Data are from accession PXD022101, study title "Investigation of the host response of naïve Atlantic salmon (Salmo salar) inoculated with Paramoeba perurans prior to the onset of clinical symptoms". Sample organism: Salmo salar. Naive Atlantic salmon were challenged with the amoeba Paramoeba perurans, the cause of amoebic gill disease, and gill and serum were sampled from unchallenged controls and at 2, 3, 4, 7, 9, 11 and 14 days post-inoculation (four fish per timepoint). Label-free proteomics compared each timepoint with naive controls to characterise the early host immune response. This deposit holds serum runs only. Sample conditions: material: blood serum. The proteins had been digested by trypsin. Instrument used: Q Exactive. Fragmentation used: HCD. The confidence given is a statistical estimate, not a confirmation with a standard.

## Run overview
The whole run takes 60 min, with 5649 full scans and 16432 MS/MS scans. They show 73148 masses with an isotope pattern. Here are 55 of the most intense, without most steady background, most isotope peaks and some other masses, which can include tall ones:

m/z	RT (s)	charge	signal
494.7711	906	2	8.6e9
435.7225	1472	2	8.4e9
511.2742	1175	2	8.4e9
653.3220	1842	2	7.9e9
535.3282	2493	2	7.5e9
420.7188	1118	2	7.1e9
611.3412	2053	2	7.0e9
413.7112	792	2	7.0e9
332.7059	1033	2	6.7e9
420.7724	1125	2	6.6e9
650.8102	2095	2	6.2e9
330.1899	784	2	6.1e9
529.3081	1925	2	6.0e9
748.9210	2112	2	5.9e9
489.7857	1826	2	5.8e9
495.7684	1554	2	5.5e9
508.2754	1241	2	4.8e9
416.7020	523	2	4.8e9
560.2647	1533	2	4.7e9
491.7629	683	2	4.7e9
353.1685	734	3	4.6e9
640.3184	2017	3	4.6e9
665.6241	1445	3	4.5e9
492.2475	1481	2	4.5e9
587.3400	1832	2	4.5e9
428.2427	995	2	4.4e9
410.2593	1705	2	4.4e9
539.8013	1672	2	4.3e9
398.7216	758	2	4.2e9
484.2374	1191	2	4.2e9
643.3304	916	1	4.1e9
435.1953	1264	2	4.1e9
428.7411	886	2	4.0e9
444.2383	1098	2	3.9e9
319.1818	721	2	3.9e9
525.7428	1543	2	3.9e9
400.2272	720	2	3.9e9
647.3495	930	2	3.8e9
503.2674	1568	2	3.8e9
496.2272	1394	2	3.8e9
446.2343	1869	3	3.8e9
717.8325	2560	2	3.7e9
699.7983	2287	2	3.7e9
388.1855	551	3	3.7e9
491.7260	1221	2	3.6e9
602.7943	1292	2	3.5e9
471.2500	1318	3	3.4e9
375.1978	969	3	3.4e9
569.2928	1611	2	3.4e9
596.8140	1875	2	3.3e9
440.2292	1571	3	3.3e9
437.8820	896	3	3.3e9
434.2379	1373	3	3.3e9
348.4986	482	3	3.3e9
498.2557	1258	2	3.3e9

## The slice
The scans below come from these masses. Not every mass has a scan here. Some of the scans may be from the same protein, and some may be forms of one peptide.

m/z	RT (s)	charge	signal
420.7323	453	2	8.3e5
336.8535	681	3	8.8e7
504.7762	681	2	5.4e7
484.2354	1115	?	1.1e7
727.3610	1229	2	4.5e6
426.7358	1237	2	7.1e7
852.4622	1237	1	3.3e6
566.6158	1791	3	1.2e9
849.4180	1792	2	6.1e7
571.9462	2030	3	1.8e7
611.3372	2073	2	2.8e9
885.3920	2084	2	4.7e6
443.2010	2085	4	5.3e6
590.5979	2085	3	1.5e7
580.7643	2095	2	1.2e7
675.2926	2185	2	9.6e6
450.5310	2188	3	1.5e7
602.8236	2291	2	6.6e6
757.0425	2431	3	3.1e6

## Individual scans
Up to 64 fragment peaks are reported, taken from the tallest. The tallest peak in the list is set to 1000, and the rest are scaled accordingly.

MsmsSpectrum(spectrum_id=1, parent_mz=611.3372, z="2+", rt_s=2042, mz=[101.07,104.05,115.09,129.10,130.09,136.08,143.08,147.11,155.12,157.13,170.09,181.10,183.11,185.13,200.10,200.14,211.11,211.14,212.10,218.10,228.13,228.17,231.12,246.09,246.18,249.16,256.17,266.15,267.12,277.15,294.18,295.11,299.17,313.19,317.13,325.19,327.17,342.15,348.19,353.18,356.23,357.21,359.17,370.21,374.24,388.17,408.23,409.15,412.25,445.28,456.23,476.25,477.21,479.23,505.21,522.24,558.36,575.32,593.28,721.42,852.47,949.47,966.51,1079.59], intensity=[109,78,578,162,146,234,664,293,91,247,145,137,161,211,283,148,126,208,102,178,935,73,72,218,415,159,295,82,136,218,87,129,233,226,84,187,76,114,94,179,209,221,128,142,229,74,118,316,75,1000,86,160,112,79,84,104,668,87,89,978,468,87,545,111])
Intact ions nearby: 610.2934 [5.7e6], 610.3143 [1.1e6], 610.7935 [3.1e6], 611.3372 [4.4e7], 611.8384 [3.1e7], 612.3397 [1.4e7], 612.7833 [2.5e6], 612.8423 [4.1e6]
Explained peaks:
147.11  y1+
246.18  y2+
374.24  y3+
445.28  y4+
558.36  y5+
721.42  y6+
852.47  y7+
966.51  y8+
1079.59  y9+
143.08  b2+
256.17  b3+
370.21  b4+
129.10  y1-H2O+
130.09  y1-NH3+
356.23  y3-H2O+
357.21  y3-NH3+
949.47  y8-NH3+
353.18  b4-NH3+
115.09  a2+
228.17  a3+
157.13  internal AL-CO
185.13  internal AL
200.10  internal AQ
200.14  internal LN-CO
218.10  internal NM-CO
228.13  internal LN
246.09  internal NM
249.16  internal YI-CO
267.12  internal MY-CO
277.15  internal YI
295.11  internal MY
299.17  internal ALN
313.19  internal IAQ
348.19  internal YIA
359.17  internal LNM
409.15  internal NMY
412.25  internal IAQV
476.25  internal YIAQ
479.23  internal MYIA
522.24  internal LNMY
101.07  immonium Q
104.05  immonium M
136.08  immonium Y
Match: AALNMYIAQVK - very high
Source protein: Apolipoprotein A-I isoform X1 (LOC100136573, A0A1S3NQ06)

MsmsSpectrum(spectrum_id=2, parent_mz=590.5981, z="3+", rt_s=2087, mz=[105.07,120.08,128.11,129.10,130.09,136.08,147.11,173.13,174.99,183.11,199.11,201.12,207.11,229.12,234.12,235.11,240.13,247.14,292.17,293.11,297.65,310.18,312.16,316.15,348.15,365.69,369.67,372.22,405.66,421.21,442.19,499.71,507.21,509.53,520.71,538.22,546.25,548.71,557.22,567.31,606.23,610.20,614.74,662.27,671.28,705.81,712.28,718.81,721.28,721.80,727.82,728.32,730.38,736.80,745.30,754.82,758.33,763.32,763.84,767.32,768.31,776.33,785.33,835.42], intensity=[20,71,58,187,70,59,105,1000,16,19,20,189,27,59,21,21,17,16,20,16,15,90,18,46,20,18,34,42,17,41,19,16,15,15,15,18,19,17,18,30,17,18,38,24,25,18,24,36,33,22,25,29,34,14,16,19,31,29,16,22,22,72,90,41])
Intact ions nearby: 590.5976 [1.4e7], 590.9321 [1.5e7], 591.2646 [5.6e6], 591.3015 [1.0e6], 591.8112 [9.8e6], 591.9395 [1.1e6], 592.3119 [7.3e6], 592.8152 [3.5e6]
Explained peaks:
147.11  y1+
310.18  y2+
567.31  y4+
730.38  y5+
365.69  y5++
499.71  y7++
557.22  y8++
614.74  y9++
671.28  y10++
727.82  y11++
785.33  y12++
201.12  b2+
316.15  b3+
129.10  y1-H2O+
130.09  y1-NH3+
292.17  y2-H2O+
421.21  y3-H2O+
548.71  y8-NH3++
606.23  y9-NH3++
662.27  y10-H2O++
718.81  y11-H2O++
776.33  y12-H2O++
183.11  b2-H2O+
721.80  b12-H2O++
173.13  a2+
229.12  internal ID
293.11  internal EY
136.08  immonium Y
728.32  y11++ isotope
Match: SIDLLDDTEYKEYK plus a calcium ion in place of two protons (+37.947 Da), site not determined - high
Source protein: Apolipoprotein A-I isoform X1 (LOC100136573, A0A1S3NQ06)

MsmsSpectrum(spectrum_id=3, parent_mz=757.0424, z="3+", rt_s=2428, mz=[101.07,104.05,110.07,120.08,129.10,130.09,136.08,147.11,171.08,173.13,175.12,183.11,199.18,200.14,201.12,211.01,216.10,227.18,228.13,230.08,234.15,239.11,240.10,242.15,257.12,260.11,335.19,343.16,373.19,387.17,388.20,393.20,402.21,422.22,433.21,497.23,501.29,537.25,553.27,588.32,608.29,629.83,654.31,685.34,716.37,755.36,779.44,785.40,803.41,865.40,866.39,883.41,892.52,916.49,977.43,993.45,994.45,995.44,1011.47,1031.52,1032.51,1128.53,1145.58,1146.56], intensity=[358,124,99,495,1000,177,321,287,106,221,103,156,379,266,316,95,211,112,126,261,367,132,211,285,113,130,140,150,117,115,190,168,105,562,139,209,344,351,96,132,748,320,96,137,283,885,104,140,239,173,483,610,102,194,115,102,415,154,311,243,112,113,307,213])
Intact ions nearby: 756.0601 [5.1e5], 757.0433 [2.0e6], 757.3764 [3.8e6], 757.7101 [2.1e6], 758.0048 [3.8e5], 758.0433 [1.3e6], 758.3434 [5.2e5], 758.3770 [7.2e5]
Explained peaks:
147.11  y1+
234.15  y2+
335.19  y3+
422.22  y4+
537.25  y5+
608.29  y6+
755.36  y7+
883.41  y8+
1011.47  y9+
388.20  b3+
501.29  b4+
588.32  b5+
716.37  b6+
803.41  b7+
402.21  b7++
916.49  b8+
1031.52  b9+
1145.58  b10+
629.83  b11++
129.10  y1-H2O+
130.09  y1-NH3+
865.40  y8-H2O+
866.39  y8-NH3+
433.21  y8-H2O++
993.45  y9-H2O+
994.45  y9-NH3+
497.23  y9-H2O++
785.40  b7-H2O+
393.20  b7-H2O++
1128.53  b10-NH3+
685.34  b12-NH3++
173.13  internal LS-CO
183.11  internal LS-H2O
200.14  internal NL-CO
201.12  internal LS
216.10  internal SQ
228.13  internal NL
230.08  internal DN
242.15  internal QL
257.12  internal QQ
260.11  internal MQ
343.16  internal LDN
373.19  internal MQL
101.07  immonium Q
104.05  immonium M
120.08  immonium F
Match: KMQLSQSLDNLQQFADSTSK - very high
Source protein: Apolipoprotein A-I isoform X1 (LOC100136573, A0A1S3NQ06)

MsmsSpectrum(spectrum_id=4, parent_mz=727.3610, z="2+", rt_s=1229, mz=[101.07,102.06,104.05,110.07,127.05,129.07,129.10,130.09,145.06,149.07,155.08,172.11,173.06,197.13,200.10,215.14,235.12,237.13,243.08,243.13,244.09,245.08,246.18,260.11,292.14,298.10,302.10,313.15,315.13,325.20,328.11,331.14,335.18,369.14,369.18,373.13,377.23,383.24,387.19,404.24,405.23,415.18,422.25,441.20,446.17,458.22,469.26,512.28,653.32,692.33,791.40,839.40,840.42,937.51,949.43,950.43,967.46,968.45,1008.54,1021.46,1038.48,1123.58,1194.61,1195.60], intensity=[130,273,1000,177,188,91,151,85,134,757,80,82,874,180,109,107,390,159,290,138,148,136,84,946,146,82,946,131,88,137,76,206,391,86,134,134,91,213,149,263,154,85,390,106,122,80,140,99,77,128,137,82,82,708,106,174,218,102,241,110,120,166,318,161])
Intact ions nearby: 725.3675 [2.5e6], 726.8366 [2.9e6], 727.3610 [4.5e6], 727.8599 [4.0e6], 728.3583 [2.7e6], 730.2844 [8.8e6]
Explained peaks:
246.18  y2+
383.24  y3+
512.28  y4+
937.51  y8+
469.26  y8++
1008.54  y9+
1123.58  y10+
1194.61  y11+
260.11  b2+
331.14  b3+
446.17  b4+
129.10  y1-H2O+
130.09  y1-NH3+
653.32  y12-NH3++
243.08  b2-NH3+
313.15  internal PSQ
315.13  internal QAD
458.22  internal SQLE
692.33  internal PSQLEH
101.07  immonium Q
102.06  immonium E
104.05  immonium M
110.07  immonium H
Match: MQADAPSQLEHVK - very high
Source protein: Apolipoprotein A-I isoform X1 (LOC100136573, A0A1S3NQ06)

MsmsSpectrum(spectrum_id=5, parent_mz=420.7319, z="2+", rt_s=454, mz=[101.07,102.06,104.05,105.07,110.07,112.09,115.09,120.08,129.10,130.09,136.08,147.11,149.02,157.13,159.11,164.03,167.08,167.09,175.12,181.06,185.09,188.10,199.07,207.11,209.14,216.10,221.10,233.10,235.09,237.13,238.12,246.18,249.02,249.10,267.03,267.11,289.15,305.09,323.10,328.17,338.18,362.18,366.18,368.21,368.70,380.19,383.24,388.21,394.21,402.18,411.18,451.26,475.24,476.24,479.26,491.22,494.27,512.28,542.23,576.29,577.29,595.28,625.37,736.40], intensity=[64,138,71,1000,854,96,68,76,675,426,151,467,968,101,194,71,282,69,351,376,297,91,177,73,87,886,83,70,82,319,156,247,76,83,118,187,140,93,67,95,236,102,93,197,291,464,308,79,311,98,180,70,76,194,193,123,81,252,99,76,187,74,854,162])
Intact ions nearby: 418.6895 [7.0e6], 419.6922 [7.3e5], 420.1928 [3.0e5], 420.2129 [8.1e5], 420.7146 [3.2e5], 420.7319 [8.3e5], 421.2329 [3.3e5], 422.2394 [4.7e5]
Compared with scan 4, this peptide measures about 613.26 Da lighter. The peaks in common include that scan's y2+, y3+ and y4+.
Explained peaks:
147.11  y1+
246.18  y2+
383.24  y3+
512.28  y4+
625.37  y5+
216.10  b2+
595.28  b5+
129.10  y1-H2O+
130.09  y1-NH3+
494.27  y4-H2O+
736.40  y6-NH3+
368.21  y6-H2O++
368.70  y6-NH3++
199.07  b2-NH3+
188.10  a2+
362.18  internal LEH-H2O
366.18  internal EHV
380.19  internal LEH
479.26  internal LEHV
101.07  immonium Q
102.06  immonium E
110.07  immonium H
Match: SQLEHVK - very high
Source protein: Apolipoprotein A-I isoform X1 (LOC100136573, A0A1S3NQ06)

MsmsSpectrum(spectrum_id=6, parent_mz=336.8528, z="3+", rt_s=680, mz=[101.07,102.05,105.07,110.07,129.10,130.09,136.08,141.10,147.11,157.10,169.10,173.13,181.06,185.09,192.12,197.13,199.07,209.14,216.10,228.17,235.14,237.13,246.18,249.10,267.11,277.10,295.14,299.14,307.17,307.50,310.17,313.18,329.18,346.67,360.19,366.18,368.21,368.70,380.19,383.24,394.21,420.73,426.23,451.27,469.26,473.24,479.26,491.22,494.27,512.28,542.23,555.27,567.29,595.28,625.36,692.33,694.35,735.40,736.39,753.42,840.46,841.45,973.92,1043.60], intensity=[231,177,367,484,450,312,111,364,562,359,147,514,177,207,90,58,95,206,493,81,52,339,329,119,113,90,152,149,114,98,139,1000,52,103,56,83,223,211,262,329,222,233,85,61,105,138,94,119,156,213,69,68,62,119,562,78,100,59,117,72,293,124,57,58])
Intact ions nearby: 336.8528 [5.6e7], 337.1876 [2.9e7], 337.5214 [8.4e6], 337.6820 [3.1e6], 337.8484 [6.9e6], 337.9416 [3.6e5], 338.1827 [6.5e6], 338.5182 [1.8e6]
Relative to scan 5, this peptide measures about 168.09 Da heavier. Shared peaks include that scan's y1+, y2+, y3+, y4+ and y5+.
Explained peaks:
147.11  y1+
246.18  y2+
383.24  y3+
192.12  y3++
512.28  y4+
625.36  y5+
753.42  y6+
840.46  y7+
420.73  y7++
469.26  y8++
313.18  y8+++
169.10  b2+
129.10  y1-H2O+
130.09  y1-NH3+
228.17  y2-H2O+
494.27  y4-H2O+
736.39  y6-NH3+
368.21  y6-H2O++
368.70  y6-NH3++
366.18  b4-H2O+
479.26  b5-H2O+
141.10  a2+
329.18  internal SQL
380.19  internal LEH
426.23  internal PSQL
555.27  internal PSQLE
692.33  internal PSQLEH
101.07  immonium Q
102.05  immonium E
110.07  immonium H
Match: APSQLEHVK - very high
Source protein: Apolipoprotein A-I isoform X1 (LOC100136573, A0A1S3NQ06)

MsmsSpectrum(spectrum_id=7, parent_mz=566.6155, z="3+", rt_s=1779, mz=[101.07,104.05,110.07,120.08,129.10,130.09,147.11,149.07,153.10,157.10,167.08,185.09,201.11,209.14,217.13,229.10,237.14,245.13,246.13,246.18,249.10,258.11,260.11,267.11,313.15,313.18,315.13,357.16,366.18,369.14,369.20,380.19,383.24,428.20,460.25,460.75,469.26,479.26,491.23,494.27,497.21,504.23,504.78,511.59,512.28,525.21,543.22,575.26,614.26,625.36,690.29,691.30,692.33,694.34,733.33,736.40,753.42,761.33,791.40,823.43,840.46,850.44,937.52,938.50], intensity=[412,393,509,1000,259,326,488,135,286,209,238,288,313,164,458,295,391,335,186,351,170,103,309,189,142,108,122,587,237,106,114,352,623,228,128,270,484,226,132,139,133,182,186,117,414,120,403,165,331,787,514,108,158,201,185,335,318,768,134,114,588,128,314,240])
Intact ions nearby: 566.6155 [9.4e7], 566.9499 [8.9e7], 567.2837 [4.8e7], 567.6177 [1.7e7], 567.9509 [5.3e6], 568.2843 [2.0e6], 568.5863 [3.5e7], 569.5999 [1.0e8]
Against scan 4, the neutral mass is about 244.12 Da heavier. Recurring here: scan 4's y2+, y3+, y4+, y8+ and y8++. Moved by the same mass: scan 4's b2+ to 504.23 (b4+ here), b3+ to 575.26 (b5+ here), b4+ to 690.29 (b6+ here).
Explained peaks:
147.11  y1+
246.18  y2+
383.24  y3+
512.28  y4+
625.36  y5+
313.18  y5++
753.42  y6+
840.46  y7+
937.52  y8+
469.26  y8++
504.78  y9++
245.13  b2+
504.23  b4+
575.26  b5+
690.29  b6+
761.33  b7+
129.10  y1-H2O+
130.09  y1-NH3+
494.27  y4-H2O+
736.40  y6-NH3+
823.43  y7-NH3+
460.25  y8-H2O++
460.75  y8-NH3++
217.13  a2+
157.10  internal PS-CO
167.08  internal PS-H2O
185.09  internal PS
201.11  internal PM-CO
209.14  internal HV-CO
229.10  internal PM
237.14  internal HV
249.10  internal EH-H2O
258.11  internal ADA
260.11  internal MQ
267.11  internal EH
313.15  internal PSQ
315.13  internal QAD
357.16  internal PMQ
366.18  internal EHV
380.19  internal LEH
428.20  internal PMQA
543.22  internal PMQAD
614.26  internal PMQADA
101.07  immonium Q
104.05  immonium M
110.07  immonium H
120.08  immonium F
Match: FPMQADAPSQLEHVK - high
Source protein: Apolipoprotein A-I isoform X1 (LOC100136573, A0A1S3NQ06)

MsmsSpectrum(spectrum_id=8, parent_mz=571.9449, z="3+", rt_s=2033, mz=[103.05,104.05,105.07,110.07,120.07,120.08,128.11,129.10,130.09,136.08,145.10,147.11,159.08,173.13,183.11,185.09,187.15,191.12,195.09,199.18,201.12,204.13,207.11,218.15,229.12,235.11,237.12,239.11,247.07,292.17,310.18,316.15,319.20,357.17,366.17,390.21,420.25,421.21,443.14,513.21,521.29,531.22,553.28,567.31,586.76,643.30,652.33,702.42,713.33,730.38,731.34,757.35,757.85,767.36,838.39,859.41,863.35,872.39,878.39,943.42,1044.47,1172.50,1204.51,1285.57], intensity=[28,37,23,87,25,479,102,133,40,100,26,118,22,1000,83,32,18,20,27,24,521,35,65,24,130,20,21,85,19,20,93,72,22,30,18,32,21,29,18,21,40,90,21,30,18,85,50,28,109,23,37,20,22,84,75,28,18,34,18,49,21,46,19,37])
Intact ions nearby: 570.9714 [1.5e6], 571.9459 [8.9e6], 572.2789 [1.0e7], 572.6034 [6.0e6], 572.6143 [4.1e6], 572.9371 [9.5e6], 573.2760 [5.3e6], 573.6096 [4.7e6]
Explained peaks:
147.11  y1+
310.18  y2+
567.31  y4+
730.38  y5+
859.41  y6+
1172.50  y9+
586.76  y9++
1285.57  y10+
643.30  y10++
757.35  y12++
201.12  b2+
316.15  b3+
129.10  y1-H2O+
130.09  y1-NH3+
292.17  y2-H2O+
421.21  y3-H2O+
943.42  y7-NH3+
183.11  b2-H2O+
173.13  a2+
229.12  internal ID
443.14  internal D(-18.01)DTE
136.08  immonium Y
757.85  y12++ isotope
Match: SIDLLD(-18.01)DTEYKEYK - low; or SIDLLDD(-18.01)TEYKEYK - very low; or SIDLLDDT(-18.01)EYKEYK - very low
Source protein: Apolipoprotein A-I isoform X1 (LOC100136573, A0A1S3NQ06)

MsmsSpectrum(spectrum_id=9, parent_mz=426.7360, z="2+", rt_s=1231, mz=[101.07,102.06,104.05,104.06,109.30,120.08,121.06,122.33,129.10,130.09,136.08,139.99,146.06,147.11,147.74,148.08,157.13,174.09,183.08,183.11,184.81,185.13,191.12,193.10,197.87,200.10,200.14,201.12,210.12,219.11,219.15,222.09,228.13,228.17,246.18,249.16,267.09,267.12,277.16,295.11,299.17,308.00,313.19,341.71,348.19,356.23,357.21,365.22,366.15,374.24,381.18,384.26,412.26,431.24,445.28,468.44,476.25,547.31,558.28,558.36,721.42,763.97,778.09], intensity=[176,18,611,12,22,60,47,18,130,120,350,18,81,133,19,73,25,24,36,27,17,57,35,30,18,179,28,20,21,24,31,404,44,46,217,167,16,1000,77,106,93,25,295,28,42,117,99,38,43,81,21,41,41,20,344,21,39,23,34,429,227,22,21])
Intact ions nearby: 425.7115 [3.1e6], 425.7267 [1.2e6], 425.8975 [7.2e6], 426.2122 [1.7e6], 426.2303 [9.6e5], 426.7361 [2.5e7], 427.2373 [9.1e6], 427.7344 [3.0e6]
Compared with scan 1, this peptide measures about 369.20 Da lighter. Shared peaks include that scan's y1+, y2+, y3+, y4+, y5+ and y6+.
Explained peaks:
147.11  y1+
246.18  y2+
374.24  y3+
445.28  y4+
558.36  y5+
721.42  y6+
295.11  b2+
129.10  y1-H2O+
130.09  y1-NH3+
228.17  y2-H2O+
356.23  y3-H2O+
357.21  y3-NH3+
267.12  a2+
157.13  internal IA-CO
185.13  internal IA
200.10  internal AQ
200.14  internal QV-CO
228.13  internal QV
249.16  internal YI-CO
277.16  internal YI
299.17  internal AQV
313.19  internal IAQ
348.19  internal YIA
412.26  internal IAQV
476.25  internal YIAQ
101.07  immonium Q
104.05  immonium M
136.08  immonium Y
Match: MYIAQVK - very high
Source protein: Apolipoprotein A-I isoform X1 (LOC100136573, A0A1S3NQ06)

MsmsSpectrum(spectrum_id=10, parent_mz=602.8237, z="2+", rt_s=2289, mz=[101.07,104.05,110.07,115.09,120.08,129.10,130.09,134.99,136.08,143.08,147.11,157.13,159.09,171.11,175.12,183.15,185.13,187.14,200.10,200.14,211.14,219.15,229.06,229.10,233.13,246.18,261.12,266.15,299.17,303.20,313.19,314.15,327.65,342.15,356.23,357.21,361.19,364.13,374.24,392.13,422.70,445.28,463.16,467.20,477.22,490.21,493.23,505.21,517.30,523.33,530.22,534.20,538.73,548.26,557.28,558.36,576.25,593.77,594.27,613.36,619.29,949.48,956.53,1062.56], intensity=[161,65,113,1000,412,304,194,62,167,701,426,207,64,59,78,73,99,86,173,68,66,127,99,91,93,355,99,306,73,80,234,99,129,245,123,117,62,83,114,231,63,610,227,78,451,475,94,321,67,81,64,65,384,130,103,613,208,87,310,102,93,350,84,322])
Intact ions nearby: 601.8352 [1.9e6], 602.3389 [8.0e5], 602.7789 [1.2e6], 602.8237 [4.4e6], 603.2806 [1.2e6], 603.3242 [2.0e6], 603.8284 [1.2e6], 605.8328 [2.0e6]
Relative to scan 1, this peptide measures about 17.03 Da lighter. Shared peaks include scan 1's b2+, y1+, y2+, y3+, y4+ and y5+. Moved by the same mass: scan 1's y8+ to 949.48, y9+ to 1062.56.
Explained peaks:
147.11  y1+
246.18  y2+
374.24  y3+
445.28  y4+
558.36  y5+
949.48  y8+
1062.56  y9+
143.08  b2+
129.10  y1-H2O+
130.09  y1-NH3+
356.23  y3-H2O+
357.21  y3-NH3+
115.09  a2+
157.13  internal AL-CO
185.13  internal AL
200.10  internal AQ
229.06  internal N(-17.03)M
299.17  internal AQV
313.19  internal IAQ
342.15  internal LN(-17.03)M
392.13  internal N(-17.03)MY
505.21  internal LN(-17.03)MY
101.07  immonium Q
104.05  immonium M
136.08  immonium Y
Match: AALN(-17.03)MYIAQVK - moderate
Source protein: Apolipoprotein A-I isoform X1 (LOC100136573, A0A1S3NQ06), if the peptide is right

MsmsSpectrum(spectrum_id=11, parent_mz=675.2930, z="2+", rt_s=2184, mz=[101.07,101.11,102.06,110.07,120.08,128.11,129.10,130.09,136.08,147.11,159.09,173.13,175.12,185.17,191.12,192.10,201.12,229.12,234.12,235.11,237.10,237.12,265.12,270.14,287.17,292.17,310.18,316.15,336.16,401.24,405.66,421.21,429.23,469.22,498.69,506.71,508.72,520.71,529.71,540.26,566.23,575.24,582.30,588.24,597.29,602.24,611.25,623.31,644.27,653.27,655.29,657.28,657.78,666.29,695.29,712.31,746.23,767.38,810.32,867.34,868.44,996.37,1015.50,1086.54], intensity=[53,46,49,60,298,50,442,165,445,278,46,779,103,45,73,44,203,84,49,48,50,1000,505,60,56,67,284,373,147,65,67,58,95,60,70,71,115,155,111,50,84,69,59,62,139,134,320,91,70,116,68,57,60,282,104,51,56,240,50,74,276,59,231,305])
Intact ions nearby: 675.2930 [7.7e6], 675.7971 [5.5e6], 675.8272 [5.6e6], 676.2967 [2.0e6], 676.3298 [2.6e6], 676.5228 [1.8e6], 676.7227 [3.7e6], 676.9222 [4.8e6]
Compared with scan 2, the neutral mass is about 420.20 Da lighter. The peaks in common include that scan's b2+, b3+, y1+ and y2+. Moved by the same mass, divided by the ion's charge: that scan's y12++ to 575.24 (y9++ here).
Explained peaks:
147.11  y1+
310.18  y2+
540.26  y4+
655.29  y5+
575.24  y9++
201.12  b2+
316.15  b3+
429.23  b4+
695.29  b6+
810.32  b7+
129.10  y1-H2O+
130.09  y1-NH3+
292.17  y2-H2O+
421.21  y3-H2O+
508.72  y8-H2O++
566.23  y9-H2O++
173.13  a2+
401.24  a4+
666.29  prec-H2O++
101.11  immonium K
102.06  immonium E
136.08  immonium Y
Match: SIDLLDDTEYK plus a calcium ion in place of two protons (+37.947 Da), site not determined - high
Source protein: Apolipoprotein A-I isoform X1 (LOC100136573, A0A1S3NQ06)

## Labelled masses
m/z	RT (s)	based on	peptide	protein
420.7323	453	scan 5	SQLEHVK	Apolipoprotein A-I isoform X1 (A0A1S3NQ06)
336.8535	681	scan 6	APSQLEHVK	Apolipoprotein A-I isoform X1 (A0A1S3NQ06)
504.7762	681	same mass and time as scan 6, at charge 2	APSQLEHVK	Apolipoprotein A-I isoform X1 (A0A1S3NQ06)
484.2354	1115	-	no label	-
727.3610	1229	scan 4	MQADAPSQLEHVK	Apolipoprotein A-I isoform X1 (A0A1S3NQ06)
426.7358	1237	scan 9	MYIAQVK	Apolipoprotein A-I isoform X1 (A0A1S3NQ06)
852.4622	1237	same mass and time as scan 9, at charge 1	MYIAQVK	Apolipoprotein A-I isoform X1 (A0A1S3NQ06)
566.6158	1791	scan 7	FPMQADAPSQLEHVK	Apolipoprotein A-I isoform X1 (A0A1S3NQ06)
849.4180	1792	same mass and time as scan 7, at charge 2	FPMQADAPSQLEHVK	Apolipoprotein A-I isoform X1 (A0A1S3NQ06)
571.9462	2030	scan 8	SIDLLD(-18.01)DTEYKEYK (site uncertain)	Apolipoprotein A-I isoform X1 (A0A1S3NQ06)
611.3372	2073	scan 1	AALNMYIAQVK	Apolipoprotein A-I isoform X1 (A0A1S3NQ06)
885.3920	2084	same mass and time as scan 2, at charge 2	SIDLLDDTEYKEYK + a calcium ion in place of two protons (+37.947 Da) (site open)	Apolipoprotein A-I isoform X1 (A0A1S3NQ06)
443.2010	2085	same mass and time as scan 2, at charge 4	SIDLLDDTEYKEYK, carrying a calcium ion in place of two protons (+37.947 Da) at an undetermined site	Apolipoprotein A-I isoform X1 (A0A1S3NQ06)
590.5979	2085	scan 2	SIDLLDDTEYKEYK with a calcium ion in place of two protons (+37.947 Da) (unlocalised)	Apolipoprotein A-I isoform X1 (A0A1S3NQ06)
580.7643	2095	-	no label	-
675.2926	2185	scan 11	SIDLLDDTEYK, carrying a calcium ion in place of two protons (+37.947 Da) at an undetermined site	Apolipoprotein A-I isoform X1 (A0A1S3NQ06)
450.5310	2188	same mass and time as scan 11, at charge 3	SIDLLDDTEYK plus a calcium ion in place of two protons (+37.947 Da), site not determined	Apolipoprotein A-I isoform X1 (A0A1S3NQ06)
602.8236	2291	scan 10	AALN(-17.03)MYIAQVK (uncertain)	Apolipoprotein A-I isoform X1 (A0A1S3NQ06), if the peptide is right
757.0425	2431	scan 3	KMQLSQSLDNLQQFADSTSK	Apolipoprotein A-I isoform X1 (A0A1S3NQ06)

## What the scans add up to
- Scans 1, 2, 3, 4, 5, 6, 7, 8, 9 and 11: 9 peptides of Apolipoprotein A-I isoform X1 (LOC100136573, A0A1S3NQ06). These scans cover residues 19-44 and 50-82 of its 262 residues. Scan 10 may belong here too.